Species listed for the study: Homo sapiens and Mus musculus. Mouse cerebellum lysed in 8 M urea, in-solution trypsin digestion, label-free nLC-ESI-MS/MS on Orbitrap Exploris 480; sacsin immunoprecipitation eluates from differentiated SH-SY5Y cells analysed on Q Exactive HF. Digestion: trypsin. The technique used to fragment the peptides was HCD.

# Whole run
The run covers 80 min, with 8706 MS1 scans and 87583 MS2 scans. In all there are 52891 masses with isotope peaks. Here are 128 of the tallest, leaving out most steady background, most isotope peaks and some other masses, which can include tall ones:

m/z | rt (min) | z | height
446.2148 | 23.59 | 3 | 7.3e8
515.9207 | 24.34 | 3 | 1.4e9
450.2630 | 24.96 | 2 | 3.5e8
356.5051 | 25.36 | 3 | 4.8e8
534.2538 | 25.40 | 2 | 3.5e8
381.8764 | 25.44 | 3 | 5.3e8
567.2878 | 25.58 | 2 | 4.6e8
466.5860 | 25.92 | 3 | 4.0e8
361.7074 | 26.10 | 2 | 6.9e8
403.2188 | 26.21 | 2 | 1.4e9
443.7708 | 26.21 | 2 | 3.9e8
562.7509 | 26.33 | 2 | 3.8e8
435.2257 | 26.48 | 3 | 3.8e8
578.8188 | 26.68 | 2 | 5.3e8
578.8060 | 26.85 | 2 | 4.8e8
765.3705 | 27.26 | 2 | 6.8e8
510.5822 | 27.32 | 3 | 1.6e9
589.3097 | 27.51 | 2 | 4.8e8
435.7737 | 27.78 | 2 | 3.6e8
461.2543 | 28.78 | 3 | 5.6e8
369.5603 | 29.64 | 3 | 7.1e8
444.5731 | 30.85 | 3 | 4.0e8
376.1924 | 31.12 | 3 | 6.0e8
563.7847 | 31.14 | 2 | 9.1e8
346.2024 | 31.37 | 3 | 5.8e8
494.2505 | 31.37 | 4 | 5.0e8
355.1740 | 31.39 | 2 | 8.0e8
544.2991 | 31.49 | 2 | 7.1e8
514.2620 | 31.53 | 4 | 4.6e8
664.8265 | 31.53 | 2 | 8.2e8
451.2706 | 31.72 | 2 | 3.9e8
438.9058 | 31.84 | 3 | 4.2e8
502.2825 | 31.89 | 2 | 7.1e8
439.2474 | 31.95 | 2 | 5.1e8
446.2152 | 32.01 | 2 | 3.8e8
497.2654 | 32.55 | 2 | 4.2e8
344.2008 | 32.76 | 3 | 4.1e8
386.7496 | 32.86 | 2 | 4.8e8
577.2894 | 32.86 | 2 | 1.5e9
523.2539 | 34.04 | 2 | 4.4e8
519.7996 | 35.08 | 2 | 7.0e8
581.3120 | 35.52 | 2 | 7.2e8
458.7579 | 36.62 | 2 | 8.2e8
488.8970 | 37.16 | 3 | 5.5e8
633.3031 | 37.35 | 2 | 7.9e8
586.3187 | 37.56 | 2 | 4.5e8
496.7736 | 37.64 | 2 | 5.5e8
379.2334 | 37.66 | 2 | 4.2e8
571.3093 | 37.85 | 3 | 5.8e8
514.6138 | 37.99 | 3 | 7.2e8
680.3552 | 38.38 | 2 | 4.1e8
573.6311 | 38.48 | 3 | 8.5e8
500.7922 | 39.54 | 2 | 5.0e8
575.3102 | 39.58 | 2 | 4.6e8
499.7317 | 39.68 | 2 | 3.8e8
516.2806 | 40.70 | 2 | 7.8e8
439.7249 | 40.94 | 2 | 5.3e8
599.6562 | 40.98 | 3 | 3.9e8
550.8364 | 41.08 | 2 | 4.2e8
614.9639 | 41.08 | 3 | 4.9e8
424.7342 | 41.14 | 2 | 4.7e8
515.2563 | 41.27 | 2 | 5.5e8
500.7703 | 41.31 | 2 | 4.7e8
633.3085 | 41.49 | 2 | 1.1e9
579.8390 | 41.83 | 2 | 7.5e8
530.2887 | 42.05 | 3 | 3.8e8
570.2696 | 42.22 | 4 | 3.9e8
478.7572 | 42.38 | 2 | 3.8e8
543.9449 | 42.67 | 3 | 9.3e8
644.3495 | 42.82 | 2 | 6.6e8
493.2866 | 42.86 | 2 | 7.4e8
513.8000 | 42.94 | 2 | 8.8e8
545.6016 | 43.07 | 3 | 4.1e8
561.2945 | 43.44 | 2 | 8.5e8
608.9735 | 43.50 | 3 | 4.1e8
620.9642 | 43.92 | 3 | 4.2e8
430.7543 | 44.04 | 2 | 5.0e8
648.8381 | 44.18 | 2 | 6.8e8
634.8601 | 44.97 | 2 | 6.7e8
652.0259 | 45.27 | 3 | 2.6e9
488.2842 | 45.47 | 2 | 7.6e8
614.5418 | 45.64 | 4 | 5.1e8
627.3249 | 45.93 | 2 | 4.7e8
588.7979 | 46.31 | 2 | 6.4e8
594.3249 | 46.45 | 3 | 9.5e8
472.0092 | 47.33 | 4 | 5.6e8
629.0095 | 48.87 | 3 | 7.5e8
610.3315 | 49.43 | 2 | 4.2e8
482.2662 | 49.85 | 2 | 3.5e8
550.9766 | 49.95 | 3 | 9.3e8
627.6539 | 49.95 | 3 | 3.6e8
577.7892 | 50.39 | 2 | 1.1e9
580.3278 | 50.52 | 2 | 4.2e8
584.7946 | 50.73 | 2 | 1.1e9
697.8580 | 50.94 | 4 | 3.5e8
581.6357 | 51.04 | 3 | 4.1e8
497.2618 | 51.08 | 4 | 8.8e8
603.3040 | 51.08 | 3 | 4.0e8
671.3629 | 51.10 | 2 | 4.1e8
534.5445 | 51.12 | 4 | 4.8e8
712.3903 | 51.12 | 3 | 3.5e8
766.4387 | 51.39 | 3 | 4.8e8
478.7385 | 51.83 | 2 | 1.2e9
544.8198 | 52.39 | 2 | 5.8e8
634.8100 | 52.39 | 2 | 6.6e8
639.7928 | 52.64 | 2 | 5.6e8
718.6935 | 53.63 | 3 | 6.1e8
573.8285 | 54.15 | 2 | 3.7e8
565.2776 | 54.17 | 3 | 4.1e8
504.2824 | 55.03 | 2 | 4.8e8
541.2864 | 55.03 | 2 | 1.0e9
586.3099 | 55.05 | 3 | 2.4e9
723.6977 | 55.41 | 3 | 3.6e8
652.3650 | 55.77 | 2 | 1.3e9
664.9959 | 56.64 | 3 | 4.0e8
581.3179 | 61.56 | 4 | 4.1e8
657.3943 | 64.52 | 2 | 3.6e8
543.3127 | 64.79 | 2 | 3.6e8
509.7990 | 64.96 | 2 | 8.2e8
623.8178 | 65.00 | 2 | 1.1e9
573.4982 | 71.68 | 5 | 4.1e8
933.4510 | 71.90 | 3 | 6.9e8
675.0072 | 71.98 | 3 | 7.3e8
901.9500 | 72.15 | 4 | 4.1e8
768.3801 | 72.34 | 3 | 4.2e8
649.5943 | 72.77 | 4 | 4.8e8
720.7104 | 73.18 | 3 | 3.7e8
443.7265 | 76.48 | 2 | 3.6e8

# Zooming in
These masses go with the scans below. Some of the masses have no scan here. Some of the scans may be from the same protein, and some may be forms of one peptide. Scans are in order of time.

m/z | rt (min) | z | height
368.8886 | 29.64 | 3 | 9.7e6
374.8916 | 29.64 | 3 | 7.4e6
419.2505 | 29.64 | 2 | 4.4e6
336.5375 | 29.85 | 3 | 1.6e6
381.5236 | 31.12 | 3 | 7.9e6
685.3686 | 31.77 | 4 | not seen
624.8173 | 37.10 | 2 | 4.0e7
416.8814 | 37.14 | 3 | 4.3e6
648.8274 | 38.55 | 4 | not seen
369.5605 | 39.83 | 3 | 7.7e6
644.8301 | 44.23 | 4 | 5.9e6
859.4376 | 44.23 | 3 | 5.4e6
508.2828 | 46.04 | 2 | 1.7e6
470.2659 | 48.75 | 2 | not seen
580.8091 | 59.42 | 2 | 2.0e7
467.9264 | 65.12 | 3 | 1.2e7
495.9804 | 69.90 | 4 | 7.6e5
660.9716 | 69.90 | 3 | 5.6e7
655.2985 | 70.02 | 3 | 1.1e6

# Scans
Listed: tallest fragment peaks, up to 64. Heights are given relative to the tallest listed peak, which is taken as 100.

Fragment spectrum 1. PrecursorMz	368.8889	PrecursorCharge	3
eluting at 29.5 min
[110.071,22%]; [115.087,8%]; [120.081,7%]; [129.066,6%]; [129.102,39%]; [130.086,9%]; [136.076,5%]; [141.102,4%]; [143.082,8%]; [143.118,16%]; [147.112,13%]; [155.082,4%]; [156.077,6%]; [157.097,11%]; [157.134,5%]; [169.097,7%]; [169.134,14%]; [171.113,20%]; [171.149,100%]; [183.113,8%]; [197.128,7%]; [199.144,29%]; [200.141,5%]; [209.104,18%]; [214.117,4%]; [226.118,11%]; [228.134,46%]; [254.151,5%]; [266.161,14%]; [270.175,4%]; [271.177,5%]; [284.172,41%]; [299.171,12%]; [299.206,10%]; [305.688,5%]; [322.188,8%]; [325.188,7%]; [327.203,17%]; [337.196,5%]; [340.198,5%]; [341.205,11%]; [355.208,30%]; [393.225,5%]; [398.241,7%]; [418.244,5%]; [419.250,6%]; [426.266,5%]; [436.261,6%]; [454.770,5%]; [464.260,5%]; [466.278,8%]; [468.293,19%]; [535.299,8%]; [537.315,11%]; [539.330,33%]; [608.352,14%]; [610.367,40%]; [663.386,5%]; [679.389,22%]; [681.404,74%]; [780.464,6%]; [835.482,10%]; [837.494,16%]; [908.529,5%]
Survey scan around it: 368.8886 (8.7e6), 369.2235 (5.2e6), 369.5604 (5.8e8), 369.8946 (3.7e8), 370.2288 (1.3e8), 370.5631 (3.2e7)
Proposed peptide: unassigned

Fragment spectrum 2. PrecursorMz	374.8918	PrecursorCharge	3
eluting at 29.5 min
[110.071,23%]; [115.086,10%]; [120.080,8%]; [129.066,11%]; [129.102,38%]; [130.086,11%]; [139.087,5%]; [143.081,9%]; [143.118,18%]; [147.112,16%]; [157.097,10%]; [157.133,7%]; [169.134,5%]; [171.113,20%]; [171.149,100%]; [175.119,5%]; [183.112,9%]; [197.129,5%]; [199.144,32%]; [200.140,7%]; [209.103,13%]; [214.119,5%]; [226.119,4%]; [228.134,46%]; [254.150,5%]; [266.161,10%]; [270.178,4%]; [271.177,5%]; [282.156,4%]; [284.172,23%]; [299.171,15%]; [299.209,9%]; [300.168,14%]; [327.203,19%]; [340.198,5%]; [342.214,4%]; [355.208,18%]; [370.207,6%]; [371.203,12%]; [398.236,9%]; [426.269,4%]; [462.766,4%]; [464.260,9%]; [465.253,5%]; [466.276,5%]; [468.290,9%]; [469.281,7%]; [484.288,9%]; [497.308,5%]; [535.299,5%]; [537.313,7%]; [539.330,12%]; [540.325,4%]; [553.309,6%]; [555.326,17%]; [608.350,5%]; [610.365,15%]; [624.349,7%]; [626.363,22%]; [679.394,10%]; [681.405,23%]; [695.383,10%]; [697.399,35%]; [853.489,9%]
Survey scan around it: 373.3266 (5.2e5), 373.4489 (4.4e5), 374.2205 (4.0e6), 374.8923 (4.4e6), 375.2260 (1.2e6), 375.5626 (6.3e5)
Proposed peptide: VVAGVATALGHK (confidence 95%)
Source protein: a variant or close relative of Hemoglobin subunit beta-1 (Hbb-b1, P02088)
Identified fragments:
mz,ion
171.15,a2
228.13,internal VAG
129.10,y1-H2O
697.40,y7
199.14,b2
284.17,y2
110.07,immonium H
626.36,y6
327.20,b4
147.11,y1
299.17,internal AGVA
130.09,y1-NH3
266.16,y2-H2O
679.39,y7-H2O
853.49,y9
299.21,a4
497.31,b6
608.35,y6-H2O
340.20,y7-H2O²⁺
270.18,b3
426.27,b5
462.77,y10²⁺

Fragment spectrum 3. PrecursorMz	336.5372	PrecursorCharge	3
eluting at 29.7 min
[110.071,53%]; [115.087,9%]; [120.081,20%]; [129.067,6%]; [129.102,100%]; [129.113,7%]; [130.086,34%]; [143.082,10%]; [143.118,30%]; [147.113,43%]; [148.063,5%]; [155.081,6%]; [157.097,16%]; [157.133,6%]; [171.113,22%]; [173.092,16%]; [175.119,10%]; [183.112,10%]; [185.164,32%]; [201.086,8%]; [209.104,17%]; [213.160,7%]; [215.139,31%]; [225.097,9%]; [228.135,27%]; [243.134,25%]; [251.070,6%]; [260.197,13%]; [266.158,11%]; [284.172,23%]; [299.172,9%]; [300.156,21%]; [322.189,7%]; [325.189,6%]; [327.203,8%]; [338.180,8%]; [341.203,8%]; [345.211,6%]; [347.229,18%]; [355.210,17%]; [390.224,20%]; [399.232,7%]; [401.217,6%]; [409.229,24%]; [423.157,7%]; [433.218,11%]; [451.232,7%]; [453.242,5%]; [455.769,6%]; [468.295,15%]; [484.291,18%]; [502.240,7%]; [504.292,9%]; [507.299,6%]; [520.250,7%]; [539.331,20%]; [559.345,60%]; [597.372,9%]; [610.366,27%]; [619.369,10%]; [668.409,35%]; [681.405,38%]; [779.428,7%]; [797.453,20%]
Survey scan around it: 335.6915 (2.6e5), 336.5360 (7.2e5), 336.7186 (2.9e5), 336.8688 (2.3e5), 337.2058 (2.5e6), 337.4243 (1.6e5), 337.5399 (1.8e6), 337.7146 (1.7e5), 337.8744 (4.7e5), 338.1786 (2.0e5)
Proposed peptide: VAGVAAALAHK (confidence 99%)
Source protein: a variant or close relative of Hemoglobin subunit beta-1 (Hbb-b1, P02088)
Identified fragments:
mz,ion
129.10,y1-H2O
110.07,immonium H
147.11,y1
681.41,y7
130.09,y1-NH3
143.12,a2
610.37,y6
228.14,b3
284.17,y2
171.11,b2
539.33,y5
355.21,y3
468.30,y4
299.17,internal AGVA
327.20,b4
341.20,y7²⁺
338.18,y3-NH3
322.19,internal LAH

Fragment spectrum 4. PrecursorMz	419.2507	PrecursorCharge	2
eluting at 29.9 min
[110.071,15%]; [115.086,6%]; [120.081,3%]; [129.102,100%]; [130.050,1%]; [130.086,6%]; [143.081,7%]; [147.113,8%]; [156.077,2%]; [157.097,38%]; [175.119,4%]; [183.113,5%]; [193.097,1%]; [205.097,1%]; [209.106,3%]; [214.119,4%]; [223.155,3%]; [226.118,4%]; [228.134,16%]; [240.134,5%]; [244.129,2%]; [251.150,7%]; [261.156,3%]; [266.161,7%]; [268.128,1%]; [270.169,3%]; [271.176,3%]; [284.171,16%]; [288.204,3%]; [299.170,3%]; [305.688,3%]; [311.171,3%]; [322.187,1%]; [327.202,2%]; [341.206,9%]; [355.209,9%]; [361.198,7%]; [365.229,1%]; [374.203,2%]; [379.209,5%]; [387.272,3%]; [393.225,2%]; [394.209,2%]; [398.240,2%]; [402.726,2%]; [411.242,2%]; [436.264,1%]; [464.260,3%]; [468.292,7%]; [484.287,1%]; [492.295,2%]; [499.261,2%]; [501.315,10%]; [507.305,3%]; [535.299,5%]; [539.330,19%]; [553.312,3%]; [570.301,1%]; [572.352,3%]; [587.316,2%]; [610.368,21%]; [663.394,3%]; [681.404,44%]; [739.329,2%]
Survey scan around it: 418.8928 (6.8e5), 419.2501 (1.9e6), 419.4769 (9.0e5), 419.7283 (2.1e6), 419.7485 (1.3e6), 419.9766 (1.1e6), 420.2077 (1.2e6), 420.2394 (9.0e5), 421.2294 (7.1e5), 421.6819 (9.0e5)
Relative to scan 3, this peptide measures about 170.10 Da lighter. Shared peaks include scan 3's y1, y2, y3, y4, y5, y6, y7 and y7²⁺. Moved by the same mass: that scan's b4 to 157.10 (b2 here).
Proposed peptide: GVAAALAHK (confidence 99%)
Source protein: a variant or close relative of Hemoglobin subunit beta-1 (Hbb-b1, P02088)
Identified fragments:
mz,ion
129.10,a2
681.40,y7
157.10,b2
610.37,y6
539.33,y5
284.17,y2
228.13,b3
110.07,immonium H
355.21,y3
341.21,y7²⁺
147.11,y1
143.08,internal AA
266.16,y2-H2O
468.29,y4
115.09,internal AA-CO
130.09,y1-NH3
214.12,internal AAA
305.69,y6²⁺
299.17,b4
271.18,a4
270.17,y5²⁺
393.23,internal ALAH
327.20,internal AAAL
322.19,internal LAH

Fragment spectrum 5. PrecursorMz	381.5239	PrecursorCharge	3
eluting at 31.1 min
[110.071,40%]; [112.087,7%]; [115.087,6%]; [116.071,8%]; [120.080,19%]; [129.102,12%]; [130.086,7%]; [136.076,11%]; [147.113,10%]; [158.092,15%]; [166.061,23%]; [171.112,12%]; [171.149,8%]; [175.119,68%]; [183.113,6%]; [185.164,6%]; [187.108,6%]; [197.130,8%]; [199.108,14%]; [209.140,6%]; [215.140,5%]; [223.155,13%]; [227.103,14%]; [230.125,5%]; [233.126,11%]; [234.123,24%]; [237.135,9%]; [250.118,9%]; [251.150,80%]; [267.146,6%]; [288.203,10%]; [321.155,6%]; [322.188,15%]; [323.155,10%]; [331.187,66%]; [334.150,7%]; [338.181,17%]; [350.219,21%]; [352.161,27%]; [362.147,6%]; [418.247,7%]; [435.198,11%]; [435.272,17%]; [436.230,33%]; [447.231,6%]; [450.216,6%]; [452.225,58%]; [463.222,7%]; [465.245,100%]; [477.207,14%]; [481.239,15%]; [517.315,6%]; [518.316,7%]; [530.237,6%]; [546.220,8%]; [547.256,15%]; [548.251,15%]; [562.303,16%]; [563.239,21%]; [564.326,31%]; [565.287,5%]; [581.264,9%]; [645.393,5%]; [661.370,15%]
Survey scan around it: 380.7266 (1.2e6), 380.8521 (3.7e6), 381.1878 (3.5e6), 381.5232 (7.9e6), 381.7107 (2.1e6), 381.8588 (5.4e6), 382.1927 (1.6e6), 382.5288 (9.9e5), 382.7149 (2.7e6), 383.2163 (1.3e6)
Proposed peptide: none found

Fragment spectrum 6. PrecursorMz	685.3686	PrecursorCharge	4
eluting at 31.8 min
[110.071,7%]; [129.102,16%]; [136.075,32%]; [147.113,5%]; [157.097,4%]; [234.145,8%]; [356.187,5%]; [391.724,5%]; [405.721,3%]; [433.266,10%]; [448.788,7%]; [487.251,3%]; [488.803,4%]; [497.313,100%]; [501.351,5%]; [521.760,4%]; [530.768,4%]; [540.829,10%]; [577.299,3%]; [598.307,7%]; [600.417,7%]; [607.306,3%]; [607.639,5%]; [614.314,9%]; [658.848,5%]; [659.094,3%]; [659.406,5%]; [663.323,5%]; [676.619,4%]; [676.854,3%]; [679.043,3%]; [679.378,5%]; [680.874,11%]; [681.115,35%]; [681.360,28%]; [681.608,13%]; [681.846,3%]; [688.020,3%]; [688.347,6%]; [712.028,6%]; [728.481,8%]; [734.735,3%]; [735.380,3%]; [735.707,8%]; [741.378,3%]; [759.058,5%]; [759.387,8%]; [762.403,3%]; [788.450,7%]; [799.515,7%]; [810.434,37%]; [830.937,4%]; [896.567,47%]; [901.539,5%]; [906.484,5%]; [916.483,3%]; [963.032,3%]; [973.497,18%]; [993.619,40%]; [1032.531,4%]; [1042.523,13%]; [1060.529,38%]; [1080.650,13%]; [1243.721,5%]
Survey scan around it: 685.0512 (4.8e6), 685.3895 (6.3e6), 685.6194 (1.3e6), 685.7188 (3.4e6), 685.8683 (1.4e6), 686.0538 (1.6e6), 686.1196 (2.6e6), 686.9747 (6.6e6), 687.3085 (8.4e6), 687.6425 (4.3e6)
Proposed peptide: QGTHITVVAHSRPVGHC(cam)LEAAAVLSK (confidence 90%)
Source protein: Pyruvate dehydrogenase E1 component subunit beta, mitochondrial (Pdhb, Q9D051)
Identified fragments:
mz,ion
681.12,precursor-NH3⁴⁺
681.36,precursor-NH3⁴⁺+i
129.10,y1-H2O
681.61,precursor-NH3⁴⁺+2i
234.15,y2
788.45,y8
110.07,immonium H
901.54,y9
147.11,y1
659.41,y7
830.94,b16-NH3²⁺
741.38,b21³⁺
762.40,b15-NH3²⁺
916.48,y17²⁺
734.74,y21³⁺
Further peaks fit a co-eluting peptide: KLEEGGPVYSPPAQVVVRK, charge 3, m/z 685.06; its peaks: y4 501.35, y5 600.42, b6 614.31, y6 728.48, y7 799.52, b8 810.43, y8 896.57, b9 973.50, y9 993.62, b10 1060.53, y10 1080.65, y11 1243.72

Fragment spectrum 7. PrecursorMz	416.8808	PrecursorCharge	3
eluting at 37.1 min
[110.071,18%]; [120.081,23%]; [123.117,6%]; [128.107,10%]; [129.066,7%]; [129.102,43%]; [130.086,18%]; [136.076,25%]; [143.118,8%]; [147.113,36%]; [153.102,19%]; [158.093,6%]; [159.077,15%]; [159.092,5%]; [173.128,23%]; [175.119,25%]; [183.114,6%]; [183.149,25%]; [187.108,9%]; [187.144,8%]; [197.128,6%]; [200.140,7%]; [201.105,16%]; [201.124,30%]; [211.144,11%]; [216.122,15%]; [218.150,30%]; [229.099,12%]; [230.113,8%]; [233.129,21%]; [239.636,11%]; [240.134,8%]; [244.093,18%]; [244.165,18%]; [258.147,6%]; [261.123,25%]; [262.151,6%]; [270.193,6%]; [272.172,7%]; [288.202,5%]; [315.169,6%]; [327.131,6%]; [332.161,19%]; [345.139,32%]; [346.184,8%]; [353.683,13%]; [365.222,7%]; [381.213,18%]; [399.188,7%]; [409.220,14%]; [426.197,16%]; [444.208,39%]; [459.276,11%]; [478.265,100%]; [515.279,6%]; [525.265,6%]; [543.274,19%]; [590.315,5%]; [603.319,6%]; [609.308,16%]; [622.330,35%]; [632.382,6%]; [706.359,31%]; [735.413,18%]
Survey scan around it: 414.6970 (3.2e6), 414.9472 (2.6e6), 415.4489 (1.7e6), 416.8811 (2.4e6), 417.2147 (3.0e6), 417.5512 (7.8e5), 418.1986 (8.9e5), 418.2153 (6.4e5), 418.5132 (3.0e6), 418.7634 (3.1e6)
Proposed peptide: VTGADVPMPYAK (confidence 99%)
Source protein: Pyruvate dehydrogenase E1 component subunit beta, mitochondrial (Pdhb, Q9D051)
Identified fragments:
mz,ion
478.27,y4
129.10,y1-H2O
444.21,b5
147.11,y1
345.14,internal TGAD
706.36,y6
201.12,b2
218.15,y2
136.08,immonium Y
261.12,internal PY
173.13,a2
233.13,internal PY-CO
332.16,internal PYA
543.27,b6
130.09,y1-NH3
244.09,internal GAD
381.21,y3
201.11,internal PM-CO
426.20,b5-H2O
609.31,y5
159.08,internal TG
353.68,y6²⁺
229.10,internal PM
239.64,y4²⁺
240.13,b3-H2O
230.11,internal TGA
200.14,y2-H2O
129.07,internal GA
183.11,b2-H2O
197.13,internal VP
515.28,a6
525.27,b6-H2O
258.15,b3

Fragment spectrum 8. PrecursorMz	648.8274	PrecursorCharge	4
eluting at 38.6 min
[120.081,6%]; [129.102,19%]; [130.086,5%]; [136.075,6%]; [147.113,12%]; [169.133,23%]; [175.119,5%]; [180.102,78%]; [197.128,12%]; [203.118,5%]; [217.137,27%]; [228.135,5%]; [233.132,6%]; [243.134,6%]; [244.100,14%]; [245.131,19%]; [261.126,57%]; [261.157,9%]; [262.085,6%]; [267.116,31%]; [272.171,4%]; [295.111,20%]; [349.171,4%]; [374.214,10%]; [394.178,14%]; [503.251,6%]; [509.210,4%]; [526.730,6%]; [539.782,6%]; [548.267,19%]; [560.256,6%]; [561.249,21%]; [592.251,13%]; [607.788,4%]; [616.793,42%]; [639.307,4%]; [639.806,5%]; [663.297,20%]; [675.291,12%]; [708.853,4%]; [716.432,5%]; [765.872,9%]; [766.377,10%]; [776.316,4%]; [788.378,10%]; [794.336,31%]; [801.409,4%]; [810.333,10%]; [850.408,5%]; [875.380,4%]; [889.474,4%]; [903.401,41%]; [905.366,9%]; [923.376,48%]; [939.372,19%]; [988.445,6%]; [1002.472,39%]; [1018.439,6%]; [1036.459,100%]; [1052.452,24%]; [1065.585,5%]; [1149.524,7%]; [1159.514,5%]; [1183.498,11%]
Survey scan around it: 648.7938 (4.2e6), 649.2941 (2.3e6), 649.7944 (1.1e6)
Proposed peptide: RGFSEEQLRQGQNVIGLQM(ox)GSNK (confidence 60%); else other (confidence 40%)
Source protein: Transgelin-3 (Tagln3, Q9R1Q8), if the peptide is right
Identified fragments:
mz,ion
129.10,y1-H2O
147.11,y1
766.38,b13²⁺+i
765.87,b13²⁺
261.16,y2
120.08,immonium F
130.09,y1-NH3
850.41,y8
708.85,b12²⁺
Further peaks fit a co-eluting peptide: M(ox)FVDLNPDSDK, charge 2, m/z 648.79; its peaks: b2 295.11, y3 349.17, b3 394.18, b4 509.21, y5 561.25, y6 675.29, y7 788.38, y8 903.40, y9 1002.47

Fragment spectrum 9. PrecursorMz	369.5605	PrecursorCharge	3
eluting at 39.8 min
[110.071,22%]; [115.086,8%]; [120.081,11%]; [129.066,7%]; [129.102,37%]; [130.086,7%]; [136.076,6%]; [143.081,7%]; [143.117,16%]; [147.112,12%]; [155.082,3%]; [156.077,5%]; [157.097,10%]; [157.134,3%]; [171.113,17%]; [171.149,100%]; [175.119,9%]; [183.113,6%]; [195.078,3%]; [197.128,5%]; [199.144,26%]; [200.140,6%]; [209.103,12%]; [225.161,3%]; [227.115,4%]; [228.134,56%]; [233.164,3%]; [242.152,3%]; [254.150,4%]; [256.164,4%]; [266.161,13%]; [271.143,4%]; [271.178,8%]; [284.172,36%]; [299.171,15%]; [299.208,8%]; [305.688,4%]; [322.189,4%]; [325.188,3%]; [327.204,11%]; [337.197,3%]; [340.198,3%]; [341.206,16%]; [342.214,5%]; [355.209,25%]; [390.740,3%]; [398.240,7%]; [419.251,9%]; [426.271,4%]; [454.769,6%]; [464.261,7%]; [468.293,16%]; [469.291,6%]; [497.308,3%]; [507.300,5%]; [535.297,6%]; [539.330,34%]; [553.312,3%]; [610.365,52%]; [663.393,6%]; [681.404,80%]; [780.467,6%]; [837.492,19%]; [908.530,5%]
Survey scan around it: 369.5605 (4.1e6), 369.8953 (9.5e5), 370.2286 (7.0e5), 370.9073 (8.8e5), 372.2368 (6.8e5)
Compared with scan 3, this peptide measures about 99.07 Da heavier. Recurring here: scan 3's y1, y2, y3, y4, y5, y6, y7 and y7²⁺. Moved by the same mass: that scan's b3 to 327.20 (b4 here), b4 to 426.27 (b5 here).
Proposed peptide: VVAGVAAALAHK (confidence 99%)
Source protein: a variant or close relative of Hemoglobin subunit beta-1 (Hbb-b1, P02088)
Identified fragments:
mz,ion
171.15,a2
681.40,y7
228.13,internal VAG
610.37,y6
129.10,y1-H2O
284.17,y2
539.33,y5
199.14,b2
355.21,y3
110.07,immonium H
837.49,y9
171.11,internal VA
143.12,internal VA-CO
341.21,y7²⁺
468.29,y4
299.17,internal AGVA
266.16,y2-H2O
147.11,y1
209.10,internal AH
327.20,b4
157.10,internal GV
419.25,y9²⁺
115.09,internal AA-CO
299.21,a4
130.09,y1-NH3
143.08,internal AA
129.07,internal AG
454.77,y10²⁺
780.47,y8
908.53,y10
322.19,internal LAH
426.27,b5
305.69,y6²⁺
256.16,internal AAL
497.31,b6
242.15,internal VAA
390.74,y8²⁺
337.20,y3-H2O

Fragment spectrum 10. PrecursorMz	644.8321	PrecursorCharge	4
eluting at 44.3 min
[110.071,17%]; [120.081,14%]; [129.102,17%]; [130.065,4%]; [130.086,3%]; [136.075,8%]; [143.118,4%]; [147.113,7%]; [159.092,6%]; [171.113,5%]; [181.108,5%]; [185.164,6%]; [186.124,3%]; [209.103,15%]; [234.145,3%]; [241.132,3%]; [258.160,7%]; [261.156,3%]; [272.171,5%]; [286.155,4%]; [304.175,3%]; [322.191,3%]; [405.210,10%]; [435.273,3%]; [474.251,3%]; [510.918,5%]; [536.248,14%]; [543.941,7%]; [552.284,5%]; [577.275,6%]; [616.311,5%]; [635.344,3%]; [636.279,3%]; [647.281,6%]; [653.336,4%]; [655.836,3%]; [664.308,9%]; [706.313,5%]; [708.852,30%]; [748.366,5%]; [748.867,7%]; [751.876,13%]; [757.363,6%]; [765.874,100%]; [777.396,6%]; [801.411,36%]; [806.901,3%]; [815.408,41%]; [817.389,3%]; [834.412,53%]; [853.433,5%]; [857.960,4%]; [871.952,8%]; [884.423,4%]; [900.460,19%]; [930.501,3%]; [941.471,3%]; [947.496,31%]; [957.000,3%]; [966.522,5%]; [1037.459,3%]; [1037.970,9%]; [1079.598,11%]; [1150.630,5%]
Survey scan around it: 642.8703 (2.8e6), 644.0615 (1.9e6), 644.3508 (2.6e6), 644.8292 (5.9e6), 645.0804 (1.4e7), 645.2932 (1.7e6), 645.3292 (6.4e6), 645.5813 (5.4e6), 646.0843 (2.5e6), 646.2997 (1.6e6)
Proposed peptide: RGFSEEQLRQGQNVIGLQMGSNK (confidence 99%)
Source protein: Transgelin-3 (Tagln3, Q9R1Q8)
Identified fragments:
mz,ion
765.87,b13²⁺
834.41,y8
815.41,b14²⁺
947.50,y9
708.85,b12²⁺
900.46,b16²⁺
129.10,y1-H2O
536.25,y5
120.08,immonium F
405.21,y4
664.31,y6
871.95,b15²⁺
543.94,b14³⁺
147.11,y1
757.36,b13-NH3²⁺
577.28,b5
647.28,y6-NH3
777.40,y7
510.92,b13³⁺
171.11,internal IG
706.31,b6
552.28,b9²⁺
616.31,b10²⁺
143.12,internal IG-CO
261.16,y2
817.39,y8-NH3
130.09,y1-NH3
474.25,y9²⁺
806.90,b14-NH3²⁺
957.00,b17²⁺
Further peaks fit a co-eluting peptide: HALIIYDDLSK, charge 2, m/z 644.35; its peaks: b2 209.10, y2 234.15, b4 435.27, y7 853.43, b8 941.47, y9 1079.60, y10 1150.63

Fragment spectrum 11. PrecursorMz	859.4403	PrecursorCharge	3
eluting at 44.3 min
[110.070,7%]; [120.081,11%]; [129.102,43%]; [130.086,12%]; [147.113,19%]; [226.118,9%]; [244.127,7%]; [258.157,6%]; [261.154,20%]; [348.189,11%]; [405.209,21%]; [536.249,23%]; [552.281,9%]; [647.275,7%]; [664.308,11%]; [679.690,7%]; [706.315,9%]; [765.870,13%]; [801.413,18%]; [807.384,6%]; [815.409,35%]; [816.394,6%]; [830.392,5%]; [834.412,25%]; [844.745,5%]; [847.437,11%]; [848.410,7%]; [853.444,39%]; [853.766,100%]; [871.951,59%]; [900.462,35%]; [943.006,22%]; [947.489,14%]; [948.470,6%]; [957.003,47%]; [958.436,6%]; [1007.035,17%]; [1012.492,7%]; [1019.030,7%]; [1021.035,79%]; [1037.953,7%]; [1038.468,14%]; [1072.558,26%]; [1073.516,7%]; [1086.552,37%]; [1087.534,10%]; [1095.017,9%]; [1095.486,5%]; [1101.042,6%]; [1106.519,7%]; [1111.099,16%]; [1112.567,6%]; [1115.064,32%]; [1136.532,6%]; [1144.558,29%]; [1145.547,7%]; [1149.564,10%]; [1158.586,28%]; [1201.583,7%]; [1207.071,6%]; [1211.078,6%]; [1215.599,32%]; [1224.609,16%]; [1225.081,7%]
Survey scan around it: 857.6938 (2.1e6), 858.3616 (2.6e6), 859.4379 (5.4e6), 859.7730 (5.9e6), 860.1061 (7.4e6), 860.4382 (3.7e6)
Same neutral mass as scan 10, in a different charge state and at about the same time. The peaks in common include that scan's b17²⁺, y1, y2, y4, y5, y6, y8 and y9.
Proposed peptide: RGFSEEQLRQGQNVIGLQMGSNK (confidence 99%)
Source protein: Transgelin-3 (Tagln3, Q9R1Q8)
Identified fragments:
mz,ion
853.77,precursor-NH3³⁺
1021.04,b18²⁺
871.95,b15²⁺
957.00,b17²⁺
129.10,y1-H2O
1086.55,b19²⁺
815.41,b14²⁺
900.46,b16²⁺
1115.06,b20²⁺
1215.60,b22²⁺
1158.59,b21²⁺
834.41,y8
536.25,y5
405.21,y4
261.15,y2
147.11,y1
947.49,y9
765.87,b13²⁺
130.09,y1-NH3
120.08,immonium F
348.19,y3
664.31,y6
1149.56,b21-H2O²⁺
552.28,b9²⁺
706.32,b6
244.13,y2-NH3

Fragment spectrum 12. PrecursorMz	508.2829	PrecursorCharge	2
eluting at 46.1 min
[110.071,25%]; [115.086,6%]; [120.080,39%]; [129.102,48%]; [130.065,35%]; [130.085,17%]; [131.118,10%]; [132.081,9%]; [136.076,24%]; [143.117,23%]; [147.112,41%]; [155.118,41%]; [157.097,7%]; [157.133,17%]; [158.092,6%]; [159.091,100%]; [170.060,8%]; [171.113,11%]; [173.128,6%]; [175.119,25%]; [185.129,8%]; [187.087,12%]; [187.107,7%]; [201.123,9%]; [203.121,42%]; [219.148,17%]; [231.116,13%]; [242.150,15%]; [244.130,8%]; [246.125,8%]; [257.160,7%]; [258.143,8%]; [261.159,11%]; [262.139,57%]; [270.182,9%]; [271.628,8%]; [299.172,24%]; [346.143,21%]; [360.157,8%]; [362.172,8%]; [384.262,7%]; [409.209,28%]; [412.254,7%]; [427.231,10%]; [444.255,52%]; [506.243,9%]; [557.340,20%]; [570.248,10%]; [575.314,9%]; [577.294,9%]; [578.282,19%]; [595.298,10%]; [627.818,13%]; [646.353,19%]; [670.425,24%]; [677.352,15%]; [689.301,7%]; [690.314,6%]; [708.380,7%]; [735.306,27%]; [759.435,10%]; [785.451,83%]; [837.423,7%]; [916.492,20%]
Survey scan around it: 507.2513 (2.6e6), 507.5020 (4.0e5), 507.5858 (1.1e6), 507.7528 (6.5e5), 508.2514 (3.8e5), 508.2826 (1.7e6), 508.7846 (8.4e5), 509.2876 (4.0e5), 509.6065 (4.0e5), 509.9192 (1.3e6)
Proposed peptide: VMDLLPTAR (confidence 99%)
Source protein: Voltage-gated potassium channel subunit beta-3 (Kcnab3, P97382)
Identified fragments:
mz,ion
785.45,y7
444.26,y4
203.12,a2
175.12,y1
670.43,y6
346.14,b3
916.49,y8
557.34,y5
231.12,b2
427.23,y4-NH3
360.16,internal MDL
158.09,y1-NH3

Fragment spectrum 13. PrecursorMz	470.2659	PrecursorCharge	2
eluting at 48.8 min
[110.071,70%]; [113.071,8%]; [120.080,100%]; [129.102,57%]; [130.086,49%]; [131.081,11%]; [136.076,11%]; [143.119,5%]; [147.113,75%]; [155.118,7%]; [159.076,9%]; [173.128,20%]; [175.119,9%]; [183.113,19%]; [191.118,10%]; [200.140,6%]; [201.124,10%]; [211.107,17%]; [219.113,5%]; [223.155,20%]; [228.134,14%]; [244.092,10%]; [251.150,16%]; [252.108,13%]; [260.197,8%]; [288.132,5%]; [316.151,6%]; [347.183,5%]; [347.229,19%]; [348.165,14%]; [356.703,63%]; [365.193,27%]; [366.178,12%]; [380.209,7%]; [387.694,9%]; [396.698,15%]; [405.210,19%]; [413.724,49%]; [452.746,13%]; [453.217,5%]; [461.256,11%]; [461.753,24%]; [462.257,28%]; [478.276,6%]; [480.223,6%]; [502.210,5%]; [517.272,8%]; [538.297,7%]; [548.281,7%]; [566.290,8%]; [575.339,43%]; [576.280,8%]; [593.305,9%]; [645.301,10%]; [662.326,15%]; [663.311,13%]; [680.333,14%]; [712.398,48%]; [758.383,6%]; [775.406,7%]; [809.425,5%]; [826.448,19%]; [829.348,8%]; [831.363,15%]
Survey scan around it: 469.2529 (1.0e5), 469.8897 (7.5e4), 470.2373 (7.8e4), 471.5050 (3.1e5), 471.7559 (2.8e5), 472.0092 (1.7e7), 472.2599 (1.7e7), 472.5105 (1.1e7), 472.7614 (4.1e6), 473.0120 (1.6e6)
Proposed peptide: LNHLDSLK (confidence 99%)
Source protein: Hemoglobin subunit beta-1 (Hbb-b1, P02088) (or a close relative)
Identified fragments:
mz,ion
147.11,y1
110.07,immonium H
356.70,y6²⁺
129.10,y1-H2O
130.09,y1-NH3
413.72,y7²⁺
712.40,y6
575.34,y5
462.26,y4
365.19,b3
461.75,precursor-NH3²⁺
223.16,internal HL-CO
173.13,internal SL-CO
826.45,y7
183.11,internal SL-H2O
347.23,y3
405.21,y7-NH3²⁺
211.11,b2-NH3
251.15,internal HL
662.33,b6-H2O
348.17,b3-NH3
680.33,b6
228.13,b2
663.31,b6-NH3
252.11,internal NH
366.18,internal HLD
461.26,precursor-H2O²⁺
201.12,internal SL
593.31,b5
260.20,y2
576.28,b5-NH3
775.41,b7-H2O
200.14,a2
480.22,internal NHLD
478.28,b4
316.15,internal LDS
347.18,b3-H2O

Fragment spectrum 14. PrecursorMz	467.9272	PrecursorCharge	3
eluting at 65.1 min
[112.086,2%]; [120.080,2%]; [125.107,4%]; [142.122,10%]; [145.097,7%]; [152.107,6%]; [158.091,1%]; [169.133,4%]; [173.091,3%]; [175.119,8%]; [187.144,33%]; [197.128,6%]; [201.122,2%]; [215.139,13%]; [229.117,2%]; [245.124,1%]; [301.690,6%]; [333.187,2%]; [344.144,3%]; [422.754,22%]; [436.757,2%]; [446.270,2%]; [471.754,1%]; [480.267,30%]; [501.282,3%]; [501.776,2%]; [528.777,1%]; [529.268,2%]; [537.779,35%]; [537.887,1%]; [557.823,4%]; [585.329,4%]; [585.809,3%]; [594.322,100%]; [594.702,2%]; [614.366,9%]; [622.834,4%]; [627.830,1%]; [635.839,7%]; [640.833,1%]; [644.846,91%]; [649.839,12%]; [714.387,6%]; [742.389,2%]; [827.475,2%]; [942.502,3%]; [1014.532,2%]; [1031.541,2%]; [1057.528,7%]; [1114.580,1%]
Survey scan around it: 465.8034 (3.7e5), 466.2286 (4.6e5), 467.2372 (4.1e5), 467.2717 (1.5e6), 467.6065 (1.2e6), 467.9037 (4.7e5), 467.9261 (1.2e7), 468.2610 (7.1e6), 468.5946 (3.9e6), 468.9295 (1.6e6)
Proposed peptide: LTLDDIERLASR (confidence 99%)
Source protein: Ubiquitin-like protein 4A (Ubl4a, P21126)
Identified fragments:
mz,ion
594.32,y10²⁺
644.85,y11²⁺
537.78,y9²⁺
187.14,a2
480.27,y8²⁺
422.75,y7²⁺
215.14,b2
175.12,y1
1057.53,y9-NH3
635.84,y11-H2O²⁺
197.13,b2-H2O
714.39,y6-NH3
301.69,y5²⁺
585.81,y10-NH3²⁺
942.50,y8-NH3
344.14,internal LDD
201.12,internal LD-CO
229.12,internal LD
529.27,y9-NH3²⁺
446.27,y4
827.48,y7-NH3
333.19,y3
112.09,immonium R-NH3
471.75,y8-NH3²⁺
245.12,y2-NH3
528.78,y9-H2O²⁺
158.09,y1-NH3

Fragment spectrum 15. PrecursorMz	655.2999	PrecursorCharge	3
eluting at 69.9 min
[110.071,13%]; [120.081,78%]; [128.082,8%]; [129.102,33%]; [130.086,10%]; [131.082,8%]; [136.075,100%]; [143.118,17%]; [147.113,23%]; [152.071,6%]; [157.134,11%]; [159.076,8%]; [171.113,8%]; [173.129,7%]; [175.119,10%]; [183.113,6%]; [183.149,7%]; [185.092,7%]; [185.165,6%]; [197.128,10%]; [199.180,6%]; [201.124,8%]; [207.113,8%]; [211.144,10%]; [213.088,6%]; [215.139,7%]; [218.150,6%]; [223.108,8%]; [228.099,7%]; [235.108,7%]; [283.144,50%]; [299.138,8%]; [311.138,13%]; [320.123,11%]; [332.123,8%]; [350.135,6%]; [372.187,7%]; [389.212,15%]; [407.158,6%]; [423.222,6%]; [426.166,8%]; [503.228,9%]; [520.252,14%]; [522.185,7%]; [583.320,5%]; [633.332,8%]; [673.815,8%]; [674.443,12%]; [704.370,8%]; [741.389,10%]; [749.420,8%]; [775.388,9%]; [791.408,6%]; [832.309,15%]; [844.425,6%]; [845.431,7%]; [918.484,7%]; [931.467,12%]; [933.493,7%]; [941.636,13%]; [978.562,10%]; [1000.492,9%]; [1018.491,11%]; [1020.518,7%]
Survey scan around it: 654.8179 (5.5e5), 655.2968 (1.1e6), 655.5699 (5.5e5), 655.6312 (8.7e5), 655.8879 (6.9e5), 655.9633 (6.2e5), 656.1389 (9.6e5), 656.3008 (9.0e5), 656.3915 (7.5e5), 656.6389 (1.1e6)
Proposed peptide: no reliable match

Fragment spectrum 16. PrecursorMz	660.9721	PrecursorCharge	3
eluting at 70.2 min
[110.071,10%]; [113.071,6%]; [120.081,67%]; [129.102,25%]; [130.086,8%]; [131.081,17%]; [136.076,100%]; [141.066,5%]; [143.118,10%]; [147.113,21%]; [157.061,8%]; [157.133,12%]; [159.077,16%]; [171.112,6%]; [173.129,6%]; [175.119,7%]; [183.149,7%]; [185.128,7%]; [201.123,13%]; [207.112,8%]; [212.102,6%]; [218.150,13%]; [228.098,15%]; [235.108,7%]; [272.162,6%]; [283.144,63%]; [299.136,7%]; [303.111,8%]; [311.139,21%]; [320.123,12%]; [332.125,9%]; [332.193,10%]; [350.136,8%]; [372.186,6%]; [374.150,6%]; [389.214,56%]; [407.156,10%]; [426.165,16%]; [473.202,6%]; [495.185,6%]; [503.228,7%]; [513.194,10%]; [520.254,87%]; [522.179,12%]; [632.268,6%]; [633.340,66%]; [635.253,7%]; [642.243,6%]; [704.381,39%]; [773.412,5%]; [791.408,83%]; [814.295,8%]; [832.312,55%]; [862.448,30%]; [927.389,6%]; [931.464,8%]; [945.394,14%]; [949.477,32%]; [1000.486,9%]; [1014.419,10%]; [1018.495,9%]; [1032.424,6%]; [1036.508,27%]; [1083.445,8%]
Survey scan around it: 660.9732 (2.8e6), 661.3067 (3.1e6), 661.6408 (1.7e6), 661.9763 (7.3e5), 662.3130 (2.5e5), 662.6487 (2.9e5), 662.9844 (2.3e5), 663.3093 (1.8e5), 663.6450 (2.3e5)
Proposed peptide: YFDSFGDLSSASAIMGNAK (confidence 99%)
Source protein: Hemoglobin subunit beta-1 (Hbb-b1, P02088) (or a close relative)
Identified fragments:
mz,ion
136.08,immonium Y
520.25,y5
791.41,y8
120.08,immonium F
633.34,y6
283.14,a2
389.21,y4
832.31,b7
704.38,y7
949.48,y10
862.45,y9
1036.51,y11
129.10,y1-H2O
311.14,b2
147.11,y1
131.08,internal SA-CO
426.17,b3
159.08,internal SA
945.39,b8
218.15,y2
201.12,y2-NH3
320.12,internal FGD
157.13,internal AI-CO
1014.42,b9-H2O
513.19,b4
407.16,internal DSFG
332.19,y3
1018.50,y11-H2O
332.13,internal FDS-H2O
303.11,internal MGN
130.09,y1-NH3
350.14,internal FDS
931.46,y10-H2O
207.11,internal SF-CO
814.30,b7-H2O
185.13,internal AI
235.11,internal SF
503.23,y5-NH3
372.19,y4-NH3
374.15,internal MGNA
272.16,internal SAI
1032.42,b9
927.39,b8-H2O
495.19,b4-H2O
141.07,internal SA-H2O

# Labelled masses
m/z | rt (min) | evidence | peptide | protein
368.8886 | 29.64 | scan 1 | unassigned | -
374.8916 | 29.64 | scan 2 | VVAGVATALGHK | a variant or close relative of Hbb-b1
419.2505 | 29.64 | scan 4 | GVAAALAHK | a variant or close relative of Hbb-b1
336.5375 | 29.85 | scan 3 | VAGVAAALAHK | a variant or close relative of Hbb-b1
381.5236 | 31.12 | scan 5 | unassigned | -
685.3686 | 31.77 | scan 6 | QGTHITVVAHSRPVGHC(cam)LEAAAVLSK | Pdhb
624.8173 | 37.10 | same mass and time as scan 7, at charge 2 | VTGADVPMPYAK | Pdhb
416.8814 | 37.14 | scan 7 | VTGADVPMPYAK | Pdhb
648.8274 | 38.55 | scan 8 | RGFSEEQLRQGQNVIGLQM(ox)GSNK (uncertain) | Tagln3, if the peptide is right
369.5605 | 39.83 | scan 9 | VVAGVAAALAHK | a variant or close relative of Hbb-b1
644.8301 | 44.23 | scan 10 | RGFSEEQLRQGQNVIGLQMGSNK | Tagln3
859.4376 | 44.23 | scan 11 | RGFSEEQLRQGQNVIGLQMGSNK | Tagln3
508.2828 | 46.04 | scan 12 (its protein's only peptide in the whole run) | VMDLLPTAR | Kcnab3 (rests on one peptide)
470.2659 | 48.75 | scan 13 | LNHLDSLK | Hbb-b1 (or a close relative)
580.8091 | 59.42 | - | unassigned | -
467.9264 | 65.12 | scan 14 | LTLDDIERLASR | Ubl4a
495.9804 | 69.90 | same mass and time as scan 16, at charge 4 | YFDSFGDLSSASAIMGNAK | Hbb-b1 (or a close relative)
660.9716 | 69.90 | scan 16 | YFDSFGDLSSASAIMGNAK | Hbb-b1 (or a close relative)
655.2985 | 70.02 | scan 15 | unassigned | -

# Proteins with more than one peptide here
- Scans 2, 3, 4, 9, 13 and 16: 6 peptides of Hemoglobin subunit beta-1 (Hbb-b1, P02088) or of its close relatives.
- Scans 6 and 7: 2 peptides of Pyruvate dehydrogenase E1 component subunit beta, mitochondrial (Pdhb, Q9D051). These scans cover residues 233-258 and 325-336 of its 359 residues.